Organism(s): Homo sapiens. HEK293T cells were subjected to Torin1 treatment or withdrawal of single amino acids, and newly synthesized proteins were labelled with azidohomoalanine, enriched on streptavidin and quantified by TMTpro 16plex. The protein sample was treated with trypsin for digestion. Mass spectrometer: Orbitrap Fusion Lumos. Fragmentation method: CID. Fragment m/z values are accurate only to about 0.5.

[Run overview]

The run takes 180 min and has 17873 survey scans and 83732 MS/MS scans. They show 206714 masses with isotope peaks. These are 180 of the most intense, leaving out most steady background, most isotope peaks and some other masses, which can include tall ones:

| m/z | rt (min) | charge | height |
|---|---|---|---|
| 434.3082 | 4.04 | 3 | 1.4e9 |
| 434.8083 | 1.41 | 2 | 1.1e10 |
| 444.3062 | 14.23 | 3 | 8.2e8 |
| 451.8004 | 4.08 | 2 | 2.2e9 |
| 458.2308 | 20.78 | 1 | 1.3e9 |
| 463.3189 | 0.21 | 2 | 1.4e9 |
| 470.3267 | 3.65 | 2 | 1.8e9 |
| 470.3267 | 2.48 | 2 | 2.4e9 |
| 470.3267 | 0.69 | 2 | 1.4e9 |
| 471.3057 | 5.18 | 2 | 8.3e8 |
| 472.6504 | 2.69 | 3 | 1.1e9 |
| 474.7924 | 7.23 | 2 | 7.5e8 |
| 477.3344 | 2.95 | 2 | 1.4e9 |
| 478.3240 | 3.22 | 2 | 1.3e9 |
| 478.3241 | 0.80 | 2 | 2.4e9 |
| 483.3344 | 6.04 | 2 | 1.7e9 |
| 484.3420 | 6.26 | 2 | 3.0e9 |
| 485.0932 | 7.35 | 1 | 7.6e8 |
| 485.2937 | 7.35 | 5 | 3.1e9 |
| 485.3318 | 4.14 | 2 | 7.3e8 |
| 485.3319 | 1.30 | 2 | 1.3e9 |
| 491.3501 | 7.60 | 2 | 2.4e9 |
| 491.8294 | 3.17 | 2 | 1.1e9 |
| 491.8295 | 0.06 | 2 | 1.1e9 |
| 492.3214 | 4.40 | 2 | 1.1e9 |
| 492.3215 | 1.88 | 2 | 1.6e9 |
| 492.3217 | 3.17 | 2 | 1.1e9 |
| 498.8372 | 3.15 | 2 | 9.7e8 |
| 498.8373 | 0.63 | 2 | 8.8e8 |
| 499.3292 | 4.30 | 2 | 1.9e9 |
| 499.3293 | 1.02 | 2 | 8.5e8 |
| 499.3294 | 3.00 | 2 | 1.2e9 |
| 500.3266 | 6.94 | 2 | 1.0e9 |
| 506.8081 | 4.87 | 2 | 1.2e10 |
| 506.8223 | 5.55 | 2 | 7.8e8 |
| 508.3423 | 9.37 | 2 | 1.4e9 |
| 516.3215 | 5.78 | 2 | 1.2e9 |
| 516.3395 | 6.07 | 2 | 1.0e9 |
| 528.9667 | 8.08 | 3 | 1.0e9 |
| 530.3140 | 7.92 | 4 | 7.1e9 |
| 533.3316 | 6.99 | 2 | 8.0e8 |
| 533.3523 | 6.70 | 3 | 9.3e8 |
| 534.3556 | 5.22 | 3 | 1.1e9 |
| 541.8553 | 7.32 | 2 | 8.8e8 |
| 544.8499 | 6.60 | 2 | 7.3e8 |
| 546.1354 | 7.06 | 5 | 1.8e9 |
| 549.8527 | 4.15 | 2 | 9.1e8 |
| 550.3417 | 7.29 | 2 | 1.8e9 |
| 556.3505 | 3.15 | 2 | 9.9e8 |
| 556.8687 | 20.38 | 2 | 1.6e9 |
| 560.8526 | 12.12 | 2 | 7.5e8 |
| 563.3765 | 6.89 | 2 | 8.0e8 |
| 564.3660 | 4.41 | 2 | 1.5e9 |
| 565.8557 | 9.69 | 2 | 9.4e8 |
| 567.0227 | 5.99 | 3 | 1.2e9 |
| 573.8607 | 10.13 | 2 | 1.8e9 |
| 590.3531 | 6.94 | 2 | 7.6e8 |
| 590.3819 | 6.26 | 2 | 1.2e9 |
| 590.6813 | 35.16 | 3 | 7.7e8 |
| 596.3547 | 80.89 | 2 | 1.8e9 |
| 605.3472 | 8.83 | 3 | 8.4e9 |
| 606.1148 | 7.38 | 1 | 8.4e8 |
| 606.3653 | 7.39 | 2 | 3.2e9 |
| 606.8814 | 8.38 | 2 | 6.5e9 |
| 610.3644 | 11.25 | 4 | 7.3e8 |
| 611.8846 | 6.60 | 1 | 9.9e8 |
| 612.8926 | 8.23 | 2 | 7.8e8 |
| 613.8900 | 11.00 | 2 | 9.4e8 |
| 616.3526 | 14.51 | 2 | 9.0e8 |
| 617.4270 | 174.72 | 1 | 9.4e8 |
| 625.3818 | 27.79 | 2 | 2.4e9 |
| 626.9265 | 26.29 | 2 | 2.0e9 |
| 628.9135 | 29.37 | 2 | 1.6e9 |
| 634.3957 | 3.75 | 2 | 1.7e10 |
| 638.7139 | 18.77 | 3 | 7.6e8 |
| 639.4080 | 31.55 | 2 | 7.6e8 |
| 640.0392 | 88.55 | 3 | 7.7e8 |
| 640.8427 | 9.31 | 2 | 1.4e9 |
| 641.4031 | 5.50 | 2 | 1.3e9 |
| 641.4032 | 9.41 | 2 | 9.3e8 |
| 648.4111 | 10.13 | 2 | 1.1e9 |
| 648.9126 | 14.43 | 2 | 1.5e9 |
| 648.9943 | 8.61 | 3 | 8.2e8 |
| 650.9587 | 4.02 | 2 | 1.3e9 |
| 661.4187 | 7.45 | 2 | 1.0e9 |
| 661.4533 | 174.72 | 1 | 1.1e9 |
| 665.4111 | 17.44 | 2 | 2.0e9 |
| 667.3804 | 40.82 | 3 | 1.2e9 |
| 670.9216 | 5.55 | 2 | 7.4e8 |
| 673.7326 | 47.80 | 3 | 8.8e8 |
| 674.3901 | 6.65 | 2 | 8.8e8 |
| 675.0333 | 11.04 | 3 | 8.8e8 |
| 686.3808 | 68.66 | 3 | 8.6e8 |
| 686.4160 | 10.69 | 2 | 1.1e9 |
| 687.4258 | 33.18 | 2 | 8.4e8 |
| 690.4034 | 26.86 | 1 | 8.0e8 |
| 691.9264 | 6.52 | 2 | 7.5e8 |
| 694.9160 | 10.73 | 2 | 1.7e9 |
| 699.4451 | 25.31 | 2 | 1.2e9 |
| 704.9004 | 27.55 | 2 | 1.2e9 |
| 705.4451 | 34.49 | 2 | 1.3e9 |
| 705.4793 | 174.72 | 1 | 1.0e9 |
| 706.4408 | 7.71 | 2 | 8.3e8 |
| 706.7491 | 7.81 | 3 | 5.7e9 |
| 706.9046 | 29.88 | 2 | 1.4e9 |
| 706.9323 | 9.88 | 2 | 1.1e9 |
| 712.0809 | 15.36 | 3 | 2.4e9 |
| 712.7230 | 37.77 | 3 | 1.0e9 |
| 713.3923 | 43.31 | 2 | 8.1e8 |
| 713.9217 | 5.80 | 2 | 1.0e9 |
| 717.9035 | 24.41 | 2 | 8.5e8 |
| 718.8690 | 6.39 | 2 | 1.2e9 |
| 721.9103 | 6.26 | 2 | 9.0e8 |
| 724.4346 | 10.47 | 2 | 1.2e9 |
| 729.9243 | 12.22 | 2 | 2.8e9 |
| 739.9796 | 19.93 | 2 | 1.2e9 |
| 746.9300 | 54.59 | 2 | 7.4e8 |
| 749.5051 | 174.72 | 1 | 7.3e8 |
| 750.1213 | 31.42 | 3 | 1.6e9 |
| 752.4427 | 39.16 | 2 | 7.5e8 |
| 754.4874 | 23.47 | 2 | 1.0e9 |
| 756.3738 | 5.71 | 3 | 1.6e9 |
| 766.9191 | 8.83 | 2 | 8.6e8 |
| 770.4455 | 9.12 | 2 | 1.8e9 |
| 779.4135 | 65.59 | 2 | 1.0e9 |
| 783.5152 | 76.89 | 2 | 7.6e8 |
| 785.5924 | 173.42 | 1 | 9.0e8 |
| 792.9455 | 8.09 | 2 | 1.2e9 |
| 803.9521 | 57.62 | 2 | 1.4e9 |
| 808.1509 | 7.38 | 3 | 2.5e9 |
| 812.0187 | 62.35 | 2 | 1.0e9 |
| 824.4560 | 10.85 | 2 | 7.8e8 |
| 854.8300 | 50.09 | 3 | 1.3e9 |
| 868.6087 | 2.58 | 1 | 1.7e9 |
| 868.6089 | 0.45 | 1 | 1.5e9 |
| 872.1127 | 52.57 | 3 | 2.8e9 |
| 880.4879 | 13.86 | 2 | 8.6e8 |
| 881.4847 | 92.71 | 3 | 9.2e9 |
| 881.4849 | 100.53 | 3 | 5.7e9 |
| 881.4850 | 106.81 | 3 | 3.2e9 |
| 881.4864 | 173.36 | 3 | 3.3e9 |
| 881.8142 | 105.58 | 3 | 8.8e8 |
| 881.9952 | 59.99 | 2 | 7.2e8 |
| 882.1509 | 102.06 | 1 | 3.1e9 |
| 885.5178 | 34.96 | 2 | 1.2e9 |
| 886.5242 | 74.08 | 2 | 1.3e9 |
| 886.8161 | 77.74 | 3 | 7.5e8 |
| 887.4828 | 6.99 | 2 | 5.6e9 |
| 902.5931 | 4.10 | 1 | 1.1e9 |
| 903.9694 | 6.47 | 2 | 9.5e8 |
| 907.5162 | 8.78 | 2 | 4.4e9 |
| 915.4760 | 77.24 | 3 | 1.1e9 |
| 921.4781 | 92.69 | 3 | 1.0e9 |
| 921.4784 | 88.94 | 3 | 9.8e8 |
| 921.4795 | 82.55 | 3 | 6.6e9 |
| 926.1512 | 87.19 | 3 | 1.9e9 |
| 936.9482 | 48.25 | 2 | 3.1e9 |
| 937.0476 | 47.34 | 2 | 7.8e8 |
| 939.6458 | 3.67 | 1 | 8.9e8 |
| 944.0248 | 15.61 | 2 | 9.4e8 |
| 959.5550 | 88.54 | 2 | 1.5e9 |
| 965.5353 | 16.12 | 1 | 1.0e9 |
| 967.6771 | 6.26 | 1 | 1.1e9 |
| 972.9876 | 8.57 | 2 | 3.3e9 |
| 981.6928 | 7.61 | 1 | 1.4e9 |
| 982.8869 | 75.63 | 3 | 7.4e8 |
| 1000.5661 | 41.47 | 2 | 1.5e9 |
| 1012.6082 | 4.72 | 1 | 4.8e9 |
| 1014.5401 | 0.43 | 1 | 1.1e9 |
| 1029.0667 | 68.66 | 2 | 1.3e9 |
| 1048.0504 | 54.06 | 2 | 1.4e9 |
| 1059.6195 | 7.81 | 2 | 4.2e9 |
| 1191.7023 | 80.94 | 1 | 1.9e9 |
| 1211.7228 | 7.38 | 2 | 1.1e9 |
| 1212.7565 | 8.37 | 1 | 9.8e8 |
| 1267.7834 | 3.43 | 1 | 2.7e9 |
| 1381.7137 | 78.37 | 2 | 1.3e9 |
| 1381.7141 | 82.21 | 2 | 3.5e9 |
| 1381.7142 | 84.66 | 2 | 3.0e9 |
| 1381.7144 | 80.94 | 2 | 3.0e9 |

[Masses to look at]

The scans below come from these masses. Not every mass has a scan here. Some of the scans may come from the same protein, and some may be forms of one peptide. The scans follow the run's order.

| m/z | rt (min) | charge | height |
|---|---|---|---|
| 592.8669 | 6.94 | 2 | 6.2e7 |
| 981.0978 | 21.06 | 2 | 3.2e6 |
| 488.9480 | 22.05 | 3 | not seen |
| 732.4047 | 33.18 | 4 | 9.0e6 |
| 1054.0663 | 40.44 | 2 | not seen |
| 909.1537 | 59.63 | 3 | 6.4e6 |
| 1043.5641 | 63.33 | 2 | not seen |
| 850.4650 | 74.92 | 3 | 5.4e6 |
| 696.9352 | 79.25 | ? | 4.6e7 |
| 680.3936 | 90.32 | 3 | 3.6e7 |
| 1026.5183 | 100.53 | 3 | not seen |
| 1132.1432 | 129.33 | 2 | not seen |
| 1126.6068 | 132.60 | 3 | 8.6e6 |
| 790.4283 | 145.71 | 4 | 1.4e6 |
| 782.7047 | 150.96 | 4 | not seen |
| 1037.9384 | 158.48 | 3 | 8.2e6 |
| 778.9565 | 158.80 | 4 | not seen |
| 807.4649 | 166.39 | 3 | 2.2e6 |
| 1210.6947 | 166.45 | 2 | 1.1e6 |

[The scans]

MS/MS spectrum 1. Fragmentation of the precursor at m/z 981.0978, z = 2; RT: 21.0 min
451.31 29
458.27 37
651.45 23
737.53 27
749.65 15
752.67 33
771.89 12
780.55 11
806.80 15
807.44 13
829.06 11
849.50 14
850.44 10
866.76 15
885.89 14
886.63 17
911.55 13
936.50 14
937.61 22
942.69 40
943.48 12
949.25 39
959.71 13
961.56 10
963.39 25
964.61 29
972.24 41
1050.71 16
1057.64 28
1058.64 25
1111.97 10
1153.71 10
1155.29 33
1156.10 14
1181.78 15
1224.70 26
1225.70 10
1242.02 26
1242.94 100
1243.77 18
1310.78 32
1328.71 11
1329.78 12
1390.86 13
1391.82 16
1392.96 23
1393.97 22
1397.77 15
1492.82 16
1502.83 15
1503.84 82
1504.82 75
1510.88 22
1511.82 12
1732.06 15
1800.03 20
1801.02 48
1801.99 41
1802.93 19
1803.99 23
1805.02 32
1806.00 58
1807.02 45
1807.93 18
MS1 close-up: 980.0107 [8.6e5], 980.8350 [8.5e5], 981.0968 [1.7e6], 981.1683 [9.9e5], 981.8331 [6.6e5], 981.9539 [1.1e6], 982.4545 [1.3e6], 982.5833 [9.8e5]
Peak assignments: y(1) 451.31, y(3) 651.45, y(5) 911.55, y(7) 1153.71, y(8) 1224.70, b(1) 737.53, b(3) 937.61, b(4) 1050.71, b(5) 1181.78, b(6) 1310.78, b(7) 1397.77, b(8) 1510.88, b(8)-H2O 1492.82, y(4) or a(2) 780.55, prec-H2O²⁺ 972.24, y(8) iso1 1225.70, b(8) iso1 1511.82
Candidate: (+304.21)-K(+304.21)AEIMESIK(+304.21)
Estimated probability: 0.99
Other contenders: none found
From: Structural maintenance of chromosomes protein 1A (SMC1A, Q14683)

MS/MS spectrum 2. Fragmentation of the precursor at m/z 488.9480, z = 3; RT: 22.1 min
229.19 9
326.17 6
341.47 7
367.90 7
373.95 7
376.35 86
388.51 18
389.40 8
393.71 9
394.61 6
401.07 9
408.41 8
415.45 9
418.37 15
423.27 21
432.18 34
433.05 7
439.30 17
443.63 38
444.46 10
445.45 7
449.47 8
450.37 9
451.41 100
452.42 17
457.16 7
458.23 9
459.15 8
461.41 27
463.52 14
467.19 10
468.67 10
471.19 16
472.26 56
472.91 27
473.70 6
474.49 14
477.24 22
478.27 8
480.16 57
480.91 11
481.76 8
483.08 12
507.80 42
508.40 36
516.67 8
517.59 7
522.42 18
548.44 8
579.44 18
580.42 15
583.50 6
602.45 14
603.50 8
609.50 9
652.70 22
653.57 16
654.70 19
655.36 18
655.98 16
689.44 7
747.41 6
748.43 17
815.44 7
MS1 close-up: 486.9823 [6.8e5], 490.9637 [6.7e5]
Peak assignments: y(1) 451.41, y(2) 522.42, y(3) 579.44, y(6)²⁺ 457.16, b(4) 815.44, b(4)²⁺ 408.41, b(5)²⁺ 443.63, b(6)²⁺ 472.26, prec-H2O³⁺ 483.08
Candidate: (+304.21)-FTFDAGAK(+304.21)
Estimated probability: 0.90
Other contenders: none found
From: Polyribonucleotide 5'-hydroxyl-kinase Clp1 (CLP1, Q92989)

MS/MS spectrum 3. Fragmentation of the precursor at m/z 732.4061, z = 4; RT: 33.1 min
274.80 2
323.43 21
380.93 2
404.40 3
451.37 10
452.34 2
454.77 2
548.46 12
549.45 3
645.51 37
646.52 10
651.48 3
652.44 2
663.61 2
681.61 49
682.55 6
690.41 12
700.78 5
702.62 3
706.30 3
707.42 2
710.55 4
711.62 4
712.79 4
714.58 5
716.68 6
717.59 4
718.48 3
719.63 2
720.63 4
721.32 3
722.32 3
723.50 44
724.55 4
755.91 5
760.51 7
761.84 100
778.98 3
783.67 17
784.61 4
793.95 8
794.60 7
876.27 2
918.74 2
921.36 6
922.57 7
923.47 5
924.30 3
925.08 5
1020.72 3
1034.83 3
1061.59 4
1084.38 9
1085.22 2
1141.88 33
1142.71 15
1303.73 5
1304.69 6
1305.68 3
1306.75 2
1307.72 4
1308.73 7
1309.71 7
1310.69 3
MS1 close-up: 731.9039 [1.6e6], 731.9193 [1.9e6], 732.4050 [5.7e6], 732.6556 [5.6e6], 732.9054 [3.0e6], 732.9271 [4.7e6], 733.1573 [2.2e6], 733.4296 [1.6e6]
Peak assignments: y(1) 451.37, y(2) 548.46, y(3) 645.51, y(3)²⁺ 323.43, y(4) 760.51, y(11)²⁺ 783.67, b(6)²⁺ 681.61, b(12)²⁺ 1034.83, b(12)³⁺ 690.41, b(13)²⁺ 1084.38, b(13)³⁺ 723.50, b(14)²⁺ 1141.88, b(14)³⁺ 761.84, b(15)³⁺ 793.95, y(1) iso1 452.34, y(2) iso1 549.45, y(3) iso1 646.52
Candidate: (+304.21)-ETAHWK(+304.21)PPPWNDVDPPK(+304.21)
Estimated probability: 0.90
Other contenders: none found
From: NADH dehydrogenase [ubiquinone] iron-sulfur protein 2, mitochondrial (NDUFS2, O75306)

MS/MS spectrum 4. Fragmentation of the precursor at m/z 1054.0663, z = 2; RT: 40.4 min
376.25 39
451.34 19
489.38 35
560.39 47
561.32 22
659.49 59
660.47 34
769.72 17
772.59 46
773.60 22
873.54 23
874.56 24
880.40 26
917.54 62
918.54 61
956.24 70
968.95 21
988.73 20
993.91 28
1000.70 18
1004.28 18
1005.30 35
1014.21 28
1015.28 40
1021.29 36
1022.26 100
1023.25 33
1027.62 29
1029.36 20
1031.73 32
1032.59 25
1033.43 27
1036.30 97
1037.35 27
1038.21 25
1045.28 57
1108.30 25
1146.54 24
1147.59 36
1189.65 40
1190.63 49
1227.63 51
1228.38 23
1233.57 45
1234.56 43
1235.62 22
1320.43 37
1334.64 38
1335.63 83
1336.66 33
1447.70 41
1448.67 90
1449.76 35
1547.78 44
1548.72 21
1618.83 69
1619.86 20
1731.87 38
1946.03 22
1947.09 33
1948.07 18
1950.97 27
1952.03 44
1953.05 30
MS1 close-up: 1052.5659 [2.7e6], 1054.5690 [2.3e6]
Peak assignments: y(10) 1033.43, y(12) 1147.59, y(13) 1234.56, y(14) 1335.63, y(15) 1448.67, y(16) 1547.78, y(17) 1618.83, y(18) 1731.87, b(1) 376.25, b(2) 489.38, b(3) 560.39, b(4) 659.49, b(5) 772.59, b(6) 873.54, b(10) 1189.65, prec-H2O²⁺ 1045.28, b(3) iso1 561.32, b(5) iso1 773.60, y(13) iso1 1235.62, y(14) iso1 1336.66, y(15) iso1 1449.76, y(16) iso1 1548.72, y(17) iso1 1619.86
Candidate: (+304.21)-AIAVLTSGGDAQ(+0.98)GMNAAVR
Estimated probability: 0.45
Other contenders: (+304.21)-AIAVLTSGGDAQGMN(+0.98)AAVR [0.40]; (+304.21)-AIAVLTSGGDAQGMNAAVR at M+1 [0.05]
From: ATP-dependent 6-phosphofructokinase, muscle type (PFKM, P08237)

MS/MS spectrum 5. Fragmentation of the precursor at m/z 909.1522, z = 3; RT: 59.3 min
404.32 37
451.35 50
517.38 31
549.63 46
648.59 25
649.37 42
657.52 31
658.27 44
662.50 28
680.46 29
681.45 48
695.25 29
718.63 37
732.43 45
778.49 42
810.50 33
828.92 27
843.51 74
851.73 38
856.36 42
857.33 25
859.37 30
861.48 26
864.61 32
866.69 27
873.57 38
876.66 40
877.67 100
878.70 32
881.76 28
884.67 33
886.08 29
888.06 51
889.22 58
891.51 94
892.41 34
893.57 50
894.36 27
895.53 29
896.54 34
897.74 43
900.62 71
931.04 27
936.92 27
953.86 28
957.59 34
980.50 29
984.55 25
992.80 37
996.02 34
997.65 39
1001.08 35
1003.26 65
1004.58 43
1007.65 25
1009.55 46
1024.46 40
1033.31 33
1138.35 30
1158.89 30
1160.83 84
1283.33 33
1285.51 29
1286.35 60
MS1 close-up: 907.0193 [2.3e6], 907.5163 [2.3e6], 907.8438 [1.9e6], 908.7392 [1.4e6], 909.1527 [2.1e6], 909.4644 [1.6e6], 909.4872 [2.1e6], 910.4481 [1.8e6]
Peak assignments: -
Candidate: no confident match

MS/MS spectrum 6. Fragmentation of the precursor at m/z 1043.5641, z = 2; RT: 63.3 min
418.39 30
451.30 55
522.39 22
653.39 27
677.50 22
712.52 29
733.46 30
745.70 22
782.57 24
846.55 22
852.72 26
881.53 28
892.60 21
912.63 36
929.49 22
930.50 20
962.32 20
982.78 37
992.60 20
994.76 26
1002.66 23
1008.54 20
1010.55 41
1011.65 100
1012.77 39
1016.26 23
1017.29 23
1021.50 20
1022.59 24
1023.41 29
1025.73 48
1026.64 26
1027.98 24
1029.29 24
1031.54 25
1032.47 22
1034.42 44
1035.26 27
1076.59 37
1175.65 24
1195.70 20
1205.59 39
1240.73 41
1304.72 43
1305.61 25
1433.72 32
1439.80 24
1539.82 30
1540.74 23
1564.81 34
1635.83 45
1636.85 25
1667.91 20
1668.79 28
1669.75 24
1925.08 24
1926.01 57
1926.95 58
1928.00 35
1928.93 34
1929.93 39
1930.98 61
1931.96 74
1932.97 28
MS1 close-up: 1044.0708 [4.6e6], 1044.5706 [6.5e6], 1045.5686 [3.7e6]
Peak assignments: y(1) 451.30, y(2) 522.39, y(3) 653.39, y(4) 782.57, y(5) 881.53, y(6) 1010.55, y(8) 1240.73, y(9)²⁺ 677.50, y(11) 1539.82, y(12) 1668.79, b(1) 418.39, b(4) 733.46, b(5) 846.55, b(7) 1076.59, b(8) 1205.59, b(9) 1304.72, b(10) 1433.72, b(11) 1564.81, b(12) 1635.83, y(6)-H2O 992.60, b(6)-H2O 929.49, prec-H2O²⁺ 1034.42, b(9) iso1 1305.61, y(11) iso1 1540.74, b(12) iso1 1636.85, y(12) iso1 1669.75
Candidate: (+304.21)-LEGELTEEVEMAK(+304.21)
Estimated probability: 0.99
Other contenders: none found
From: Structural maintenance of chromosomes protein 1A (SMC1A, Q14683)

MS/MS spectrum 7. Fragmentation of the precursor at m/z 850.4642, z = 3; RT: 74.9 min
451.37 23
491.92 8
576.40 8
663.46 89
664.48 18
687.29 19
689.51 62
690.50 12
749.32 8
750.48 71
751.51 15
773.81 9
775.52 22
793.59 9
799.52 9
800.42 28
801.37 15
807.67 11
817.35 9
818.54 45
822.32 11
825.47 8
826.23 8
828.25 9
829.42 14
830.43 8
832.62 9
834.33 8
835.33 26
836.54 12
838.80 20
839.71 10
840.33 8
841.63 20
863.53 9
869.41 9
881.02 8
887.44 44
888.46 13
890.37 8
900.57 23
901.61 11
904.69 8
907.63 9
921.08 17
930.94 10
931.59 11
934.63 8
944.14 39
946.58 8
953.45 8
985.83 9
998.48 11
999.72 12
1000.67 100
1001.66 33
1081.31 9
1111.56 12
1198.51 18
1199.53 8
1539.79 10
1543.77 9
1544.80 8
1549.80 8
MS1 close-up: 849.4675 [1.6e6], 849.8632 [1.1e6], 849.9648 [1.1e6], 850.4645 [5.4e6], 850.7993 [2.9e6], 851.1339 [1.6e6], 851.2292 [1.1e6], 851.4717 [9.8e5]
Peak assignments: y(1) 451.37, y(3) 663.46, y(4) 750.48, y(5) 863.53, y(11) 1549.80, y(11)²⁺ 775.52, y(14)²⁺ 930.94, b(3) 576.40, b(4) 689.51, b(6) 887.44, b(7) 1000.67, b(14)²⁺ 900.57, b(15)²⁺ 944.14, y(3) iso1 664.48, b(4) iso1 690.50, y(4) iso1 751.51, b(6) iso1 888.46, b(7) iso1 1001.66
Candidate: (+304.21)-SALLPTIPDTEDEISPDK(+304.21)
Estimated probability: 0.90
Other contenders: none found
From: Protein cereblon (CRBN, Q96SW2)

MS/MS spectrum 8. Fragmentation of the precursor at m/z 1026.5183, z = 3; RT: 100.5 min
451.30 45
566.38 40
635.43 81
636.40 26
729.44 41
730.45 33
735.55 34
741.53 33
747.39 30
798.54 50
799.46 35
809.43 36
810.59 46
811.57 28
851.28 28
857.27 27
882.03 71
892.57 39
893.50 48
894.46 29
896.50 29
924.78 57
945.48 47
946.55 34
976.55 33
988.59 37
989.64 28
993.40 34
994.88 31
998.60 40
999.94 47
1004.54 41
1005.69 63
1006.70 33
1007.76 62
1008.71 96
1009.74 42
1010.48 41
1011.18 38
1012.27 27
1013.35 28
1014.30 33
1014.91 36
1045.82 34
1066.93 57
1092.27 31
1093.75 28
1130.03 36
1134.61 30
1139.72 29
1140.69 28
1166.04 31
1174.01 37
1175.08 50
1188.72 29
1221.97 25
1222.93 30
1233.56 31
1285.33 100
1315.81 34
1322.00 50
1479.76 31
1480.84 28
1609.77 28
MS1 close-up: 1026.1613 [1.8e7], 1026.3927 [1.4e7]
Peak assignments: y(1) 451.30, y(3) 635.43, y(4) 798.54, y(5) 945.48, y(15)²⁺ 1010.48, y(18)²⁺ 1166.04, b(3) 747.39, b(11)²⁺ 851.28, b(12)²⁺ 924.78, b(16)²⁺ 1066.93, b(18)²⁺ 1221.97, b(15)-H2O²⁺ 1008.71, y(3) iso1 636.40, y(5) iso1 946.55
Candidate: (+304.21)-QWQPDVEWAQQ(+0.98)FGGAVM(+15.99)YPSK(+304.21)
Estimated probability: 0.30
Other contenders: (+304.21)-QWQPDVEWAQ(+0.98)QFGGAVM(+15.99)YPSK(+304.21) [0.30]; (+304.21)-Q(+0.98)WQPDVEWAQQFGGAVM(+15.99)YPSK(+304.21) [0.05]; (+304.21)-QWQ(+0.98)PDVEWAQQFGGAVM(+15.99)YPSK(+304.21) [0.05]; none of these [0.30]
From: NADH dehydrogenase [ubiquinone] iron-sulfur protein 2, mitochondrial (NDUFS2, O75306), if the peptide is right

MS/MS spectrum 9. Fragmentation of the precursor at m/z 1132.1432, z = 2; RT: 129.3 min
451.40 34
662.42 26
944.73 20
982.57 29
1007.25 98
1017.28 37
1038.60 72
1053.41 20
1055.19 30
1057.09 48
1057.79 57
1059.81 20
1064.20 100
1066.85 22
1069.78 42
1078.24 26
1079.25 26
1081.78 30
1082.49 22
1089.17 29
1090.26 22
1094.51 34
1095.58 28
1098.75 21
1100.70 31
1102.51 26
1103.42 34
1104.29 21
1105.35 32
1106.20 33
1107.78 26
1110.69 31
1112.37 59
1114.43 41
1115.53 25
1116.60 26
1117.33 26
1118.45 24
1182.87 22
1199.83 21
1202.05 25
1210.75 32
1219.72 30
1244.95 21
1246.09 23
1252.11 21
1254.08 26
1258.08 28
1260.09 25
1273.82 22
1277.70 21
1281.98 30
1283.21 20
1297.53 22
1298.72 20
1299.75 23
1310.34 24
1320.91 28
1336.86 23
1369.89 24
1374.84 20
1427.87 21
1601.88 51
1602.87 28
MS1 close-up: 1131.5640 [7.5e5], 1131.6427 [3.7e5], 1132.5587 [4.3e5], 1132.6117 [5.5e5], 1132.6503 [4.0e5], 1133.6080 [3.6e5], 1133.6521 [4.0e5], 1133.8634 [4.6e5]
Peak assignments: y(1) 451.40, y(6) 982.57, y(7) 1081.78, b(7) 1110.69, b(3)-NH3 662.42
Candidate: (+304.21)-NFLVFQGAVESIAMK(+304.21) at M+1
Estimated probability: 0.35
Other contenders: (+304.21)-VLTMSGWNPPPGNRK(+304.21) at M+1 [0.05]; none of these [0.60]
From: Structural maintenance of chromosomes protein 1A (SMC1A, Q14683), if the peptide is right

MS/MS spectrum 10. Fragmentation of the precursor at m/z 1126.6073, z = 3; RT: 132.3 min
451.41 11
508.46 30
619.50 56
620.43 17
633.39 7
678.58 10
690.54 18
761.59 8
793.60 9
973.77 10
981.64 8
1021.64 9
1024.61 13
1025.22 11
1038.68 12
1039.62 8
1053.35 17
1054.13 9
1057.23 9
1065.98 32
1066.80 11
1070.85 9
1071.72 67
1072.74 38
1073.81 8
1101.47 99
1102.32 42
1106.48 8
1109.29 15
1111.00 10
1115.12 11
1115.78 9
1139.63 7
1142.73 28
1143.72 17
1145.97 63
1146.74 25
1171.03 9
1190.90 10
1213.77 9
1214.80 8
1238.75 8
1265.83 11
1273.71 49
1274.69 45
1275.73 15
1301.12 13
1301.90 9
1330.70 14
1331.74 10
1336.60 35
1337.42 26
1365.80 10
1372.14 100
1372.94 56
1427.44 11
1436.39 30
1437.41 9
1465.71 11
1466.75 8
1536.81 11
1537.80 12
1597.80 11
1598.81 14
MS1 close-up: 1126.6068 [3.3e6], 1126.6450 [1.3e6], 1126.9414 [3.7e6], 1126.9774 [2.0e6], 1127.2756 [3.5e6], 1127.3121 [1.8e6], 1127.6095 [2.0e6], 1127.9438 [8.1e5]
Peak assignments: y(1) 451.41, y(2) 508.46, y(4) 678.58, y(5) 793.60, y(7) 981.64, y(8) 1038.68, y(9) 1139.63, y(10) 1238.75, y(18)²⁺ 1024.61, y(19)²⁺ 1053.35, b(10) 1273.71, b(11) 1330.70, b(14) 1597.80, b(19)²⁺ 1070.85, b(21)²⁺ 1171.03, a(3) 619.50, y(8) iso1 1039.62, b(10) iso1 1274.69, b(11) iso1 1331.74
Candidate: (+304.21)-VWGVGNEAGVGPGLGEWAVVTGSTDGIGK(+304.21)
Estimated probability: 0.99
Other contenders: none found
From: Very-long-chain 3-oxoacyl-CoA reductase (HSD17B12, Q53GQ0)

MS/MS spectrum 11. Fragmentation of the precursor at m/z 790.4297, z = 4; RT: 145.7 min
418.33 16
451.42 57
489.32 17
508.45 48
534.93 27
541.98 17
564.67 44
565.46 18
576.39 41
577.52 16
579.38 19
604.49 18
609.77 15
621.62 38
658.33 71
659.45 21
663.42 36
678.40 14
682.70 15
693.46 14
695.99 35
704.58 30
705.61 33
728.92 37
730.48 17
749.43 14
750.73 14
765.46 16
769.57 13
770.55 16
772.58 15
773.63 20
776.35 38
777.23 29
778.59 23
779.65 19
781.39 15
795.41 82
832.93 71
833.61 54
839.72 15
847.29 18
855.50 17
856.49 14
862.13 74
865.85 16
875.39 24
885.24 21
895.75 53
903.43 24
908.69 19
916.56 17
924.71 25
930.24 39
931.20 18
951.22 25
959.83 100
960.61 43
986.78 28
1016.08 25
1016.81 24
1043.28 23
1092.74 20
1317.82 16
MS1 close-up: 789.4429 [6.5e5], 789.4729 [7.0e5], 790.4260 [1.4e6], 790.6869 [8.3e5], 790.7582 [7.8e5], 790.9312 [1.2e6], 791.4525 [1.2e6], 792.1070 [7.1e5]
Peak assignments: y(3) 418.33, y(4) 489.32, y(5) 576.39, y(6) 663.42, y(7) 776.35, y(14)²⁺ 750.73, b(4)²⁺ 534.93, b(7)²⁺ 705.61, b(11)²⁺ 930.24, b(12)²⁺ 986.78, b(13)²⁺ 1043.28, b(14)²⁺ 1092.74, y(5) iso1 577.52
Candidate: (+304.21)-DESK(+304.21)PPFSYAQLIVQAISSAQDR
Estimated probability: 0.99
Other contenders: none found
From: Forkhead box protein K1 (FOXK1, P85037)

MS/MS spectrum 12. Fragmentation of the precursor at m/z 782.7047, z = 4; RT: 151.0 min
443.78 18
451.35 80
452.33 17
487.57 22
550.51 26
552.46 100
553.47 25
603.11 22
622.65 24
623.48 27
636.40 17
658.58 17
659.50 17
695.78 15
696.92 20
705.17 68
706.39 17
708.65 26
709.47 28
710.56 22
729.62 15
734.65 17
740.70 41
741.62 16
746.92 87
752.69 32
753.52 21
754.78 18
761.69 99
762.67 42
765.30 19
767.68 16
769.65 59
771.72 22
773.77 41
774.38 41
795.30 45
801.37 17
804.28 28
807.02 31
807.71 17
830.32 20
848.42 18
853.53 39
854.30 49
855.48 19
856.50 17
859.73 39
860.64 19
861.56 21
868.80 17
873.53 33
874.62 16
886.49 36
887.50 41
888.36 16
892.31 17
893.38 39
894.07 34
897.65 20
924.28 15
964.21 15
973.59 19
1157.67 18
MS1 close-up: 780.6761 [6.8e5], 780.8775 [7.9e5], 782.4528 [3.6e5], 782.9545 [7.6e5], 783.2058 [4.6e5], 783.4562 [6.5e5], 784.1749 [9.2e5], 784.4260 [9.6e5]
Peak assignments: y(1) 451.35, y(2) 552.46, y(3) 623.48, y(5) 873.53, y(12)²⁺ 804.28, b(6) 886.49, b(7) 973.59, b(12)²⁺ 705.17, b(13)²⁺ 761.69, b(15)²⁺ 859.73, b(13)-H2O²⁺ 752.69, y(1) iso1 452.33, y(2) iso1 553.47, y(5) iso1 874.62
Candidate: (+304.21)-GAILNISSGSGM(+15.99)LPVPLLTIYSATK(+304.21)
Estimated probability: 0.99
Other contenders: none found
From: Very-long-chain 3-oxoacyl-CoA reductase (HSD17B12, Q53GQ0)

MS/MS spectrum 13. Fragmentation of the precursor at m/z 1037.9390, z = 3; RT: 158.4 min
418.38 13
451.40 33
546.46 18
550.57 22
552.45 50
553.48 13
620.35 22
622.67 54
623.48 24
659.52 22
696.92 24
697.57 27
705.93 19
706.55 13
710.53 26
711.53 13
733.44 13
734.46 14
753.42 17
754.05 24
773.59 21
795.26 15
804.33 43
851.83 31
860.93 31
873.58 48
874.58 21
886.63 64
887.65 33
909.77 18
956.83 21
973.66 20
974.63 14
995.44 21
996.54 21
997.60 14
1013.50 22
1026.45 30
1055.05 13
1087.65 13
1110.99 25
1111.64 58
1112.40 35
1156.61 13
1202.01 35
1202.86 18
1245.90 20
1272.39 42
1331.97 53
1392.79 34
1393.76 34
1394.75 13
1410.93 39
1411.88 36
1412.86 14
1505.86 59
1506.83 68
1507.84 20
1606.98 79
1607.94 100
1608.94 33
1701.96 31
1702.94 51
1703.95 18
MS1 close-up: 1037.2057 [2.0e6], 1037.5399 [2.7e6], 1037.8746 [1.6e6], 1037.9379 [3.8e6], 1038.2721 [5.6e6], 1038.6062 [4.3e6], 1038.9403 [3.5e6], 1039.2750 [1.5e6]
Relative to scan 12, this peptide measures about 15.99 Da lighter. The peaks in common include scan 12's b(6), b(7), y(1), y(2), y(3), y(5) and y(12)²⁺. Moved by the same mass, divided by the ion's charge: scan 12's b(12)²⁺ to 696.92, b(13)²⁺ to 753.42, b(15)²⁺ to 851.83.
Peak assignments: y(1) 451.40, y(2) 552.45, y(3) 623.48, y(4) 710.53, y(5) 873.58, y(7) 1087.65, y(10) 1410.93, y(10)²⁺ 705.93, y(12) 1606.98, y(12)²⁺ 804.33, y(13)²⁺ 860.93, y(17)²⁺ 1026.45, b(3) 546.46, b(4) 659.52, b(5) 773.59, b(6) 886.63, b(7) 973.66, b(12) 1392.79, b(12)²⁺ 696.92, b(13) 1505.86, b(13)²⁺ 753.42, b(15) 1701.96, b(15)²⁺ 851.83, b(17)²⁺ 956.83, b(18)²⁺ 1013.50, b(21)²⁺ 1202.01, y(12)-H2O²⁺ 795.26, y(2) iso1 553.48, y(4) iso1 711.53, y(5) iso1 874.58, b(6) iso1 887.65, b(7) iso1 974.63, b(12) iso1 1393.76, y(10) iso1 1411.88, b(13) iso1 1506.83
Candidate: (+304.21)-GAILNISSGSGMLPVPLLTIYSATK(+304.21)
Estimated probability: 0.99
Other contenders: none found
From: Very-long-chain 3-oxoacyl-CoA reductase (HSD17B12, Q53GQ0)

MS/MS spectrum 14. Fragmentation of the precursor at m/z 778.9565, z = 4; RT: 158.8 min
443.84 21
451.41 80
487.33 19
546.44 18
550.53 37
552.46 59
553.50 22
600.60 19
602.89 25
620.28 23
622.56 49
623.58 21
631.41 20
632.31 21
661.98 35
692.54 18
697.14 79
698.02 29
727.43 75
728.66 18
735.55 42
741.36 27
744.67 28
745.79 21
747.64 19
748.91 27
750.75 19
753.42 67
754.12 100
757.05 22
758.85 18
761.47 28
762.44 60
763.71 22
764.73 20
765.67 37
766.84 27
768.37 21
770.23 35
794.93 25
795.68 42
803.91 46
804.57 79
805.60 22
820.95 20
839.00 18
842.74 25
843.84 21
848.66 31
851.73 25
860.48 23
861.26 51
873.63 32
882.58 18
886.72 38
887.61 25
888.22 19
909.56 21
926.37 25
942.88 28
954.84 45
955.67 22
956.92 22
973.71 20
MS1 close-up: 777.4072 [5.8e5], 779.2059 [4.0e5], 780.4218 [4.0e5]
Peak assignments: y(1) 451.41, y(2) 552.46, y(5) 873.63, y(12)²⁺ 803.91, y(14)²⁺ 926.37, y(15)²⁺ 954.84, b(3) 546.44, b(6) 886.72, b(7) 973.71, b(12)²⁺ 697.14, b(13)²⁺ 753.42, b(17)²⁺ 956.92, y(4)-H2O 692.54, b(15)²⁺ or y(13)-H2O²⁺ 851.73, y(2) iso1 553.50, b(6) iso1 887.61
Candidate: (+304.21)-GAILNISSGSGMLPVPLLTIYSATK(+304.21) at M+1
Estimated probability: 0.99
Other contenders: none found
From: Very-long-chain 3-oxoacyl-CoA reductase (HSD17B12, Q53GQ0)

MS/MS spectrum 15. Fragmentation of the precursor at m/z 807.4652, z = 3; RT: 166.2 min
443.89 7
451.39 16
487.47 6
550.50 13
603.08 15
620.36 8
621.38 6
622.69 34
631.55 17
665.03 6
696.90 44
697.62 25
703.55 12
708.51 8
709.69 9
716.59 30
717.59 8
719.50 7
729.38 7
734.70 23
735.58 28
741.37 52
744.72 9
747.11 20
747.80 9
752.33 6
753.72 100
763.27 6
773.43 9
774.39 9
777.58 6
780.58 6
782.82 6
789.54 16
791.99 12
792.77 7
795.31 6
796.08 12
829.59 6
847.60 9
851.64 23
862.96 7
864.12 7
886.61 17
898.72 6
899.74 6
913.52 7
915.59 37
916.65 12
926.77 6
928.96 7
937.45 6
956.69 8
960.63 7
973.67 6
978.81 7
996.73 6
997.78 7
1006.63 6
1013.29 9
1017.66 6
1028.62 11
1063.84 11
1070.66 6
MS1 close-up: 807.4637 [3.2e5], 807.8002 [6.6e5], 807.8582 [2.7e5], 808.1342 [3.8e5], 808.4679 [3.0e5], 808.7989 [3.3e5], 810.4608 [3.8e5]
Against scan 13, the neutral mass is about 691.42 Da lighter. Shared peaks include scan 13's b(5), b(6), b(7), b(12)²⁺, b(13)²⁺, b(15)²⁺ and b(18)²⁺. Shifted by that mass: scan 13's y(10) to 719.50 (y(6) here), y(12) to 915.59 (y(8) here).
Peak assignments: y(6) 719.50, y(8) 915.59, y(9) 1028.62, b(5) 773.43, b(6) 886.61, b(7) 973.67, b(10)²⁺ 603.08, b(12)²⁺ 696.90, b(13)²⁺ 753.72, b(15)²⁺ 851.64, b(18)²⁺ 1013.29, b(19)²⁺ 1063.84, b(13)-H2O²⁺ 744.72, y(5) or b(11)-H2O²⁺ 622.69, b(11)²⁺ or a(4) 631.55, b(17)²⁺ or b(7)-NH3 956.69, y(8) iso1 916.65
Candidate: (+304.21)-GAILNISSGSGMLPVPLLTIY
Estimated probability: 0.90
Other contenders: none found
From: Very-long-chain 3-oxoacyl-CoA reductase (HSD17B12, Q53GQ0)

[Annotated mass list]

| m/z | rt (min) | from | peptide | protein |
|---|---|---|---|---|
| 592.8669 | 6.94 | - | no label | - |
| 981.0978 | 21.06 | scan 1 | (+304.21)-K(+304.21)AEIMESIK(+304.21) | SMC1A |
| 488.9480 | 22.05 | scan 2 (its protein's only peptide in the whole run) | (+304.21)-FTFDAGAK(+304.21) | CLP1 (rests on one peptide) |
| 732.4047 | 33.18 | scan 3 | (+304.21)-ETAHWK(+304.21)PPPWNDVDPPK(+304.21) | NDUFS2 |
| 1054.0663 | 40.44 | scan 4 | (+304.21)-AIAVLTSGGDAQ(+0.98)GMNAAVR (modification uncertain) | PFKM |
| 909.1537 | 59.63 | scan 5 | no label | - |
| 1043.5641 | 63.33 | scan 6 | (+304.21)-LEGELTEEVEMAK(+304.21) | SMC1A |
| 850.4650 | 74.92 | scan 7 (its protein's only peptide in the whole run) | (+304.21)-SALLPTIPDTEDEISPDK(+304.21) | CRBN (rests on one peptide) |
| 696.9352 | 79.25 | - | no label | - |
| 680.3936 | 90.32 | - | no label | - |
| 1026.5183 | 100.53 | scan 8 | (+304.21)-QWQPDVEWAQQ(+0.98)FGGAVM(+15.99)YPSK(+304.21) (only a guess) | NDUFS2, if the peptide is right |
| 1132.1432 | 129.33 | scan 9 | (+304.21)-NFLVFQGAVESIAMK(+304.21) at M+1 (only a guess) | SMC1A, if the peptide is right |
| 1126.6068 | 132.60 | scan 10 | (+304.21)-VWGVGNEAGVGPGLGEWAVVTGSTDGIGK(+304.21) | HSD17B12 |
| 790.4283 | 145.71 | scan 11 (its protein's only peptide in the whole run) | (+304.21)-DESK(+304.21)PPFSYAQLIVQAISSAQDR | FOXK1 (rests on one peptide) |
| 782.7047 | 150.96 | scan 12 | (+304.21)-GAILNISSGSGM(+15.99)LPVPLLTIYSATK(+304.21) | HSD17B12 |
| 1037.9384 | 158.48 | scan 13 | (+304.21)-GAILNISSGSGMLPVPLLTIYSATK(+304.21) | HSD17B12 |
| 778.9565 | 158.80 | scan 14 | (+304.21)-GAILNISSGSGMLPVPLLTIYSATK(+304.21) at M+1 | HSD17B12 |
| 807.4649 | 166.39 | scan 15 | (+304.21)-GAILNISSGSGMLPVPLLTIY | HSD17B12 |
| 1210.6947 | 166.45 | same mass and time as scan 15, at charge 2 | (+304.21)-GAILNISSGSGMLPVPLLTIY | HSD17B12 |

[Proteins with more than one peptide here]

- Scans 1 and 6: 2 peptides of Structural maintenance of chromosomes protein 1A (SMC1A, Q14683). These scans cover residues 455-467 and 500-508 of its 1233 residues. Scan 9 may belong here too.
- Scans 10, 12, 13, 14 and 15: 3 peptides of Very-long-chain 3-oxoacyl-CoA reductase (HSD17B12, Q53GQ0). These scans cover residues 36-64 and 182-206 of its 312 residues.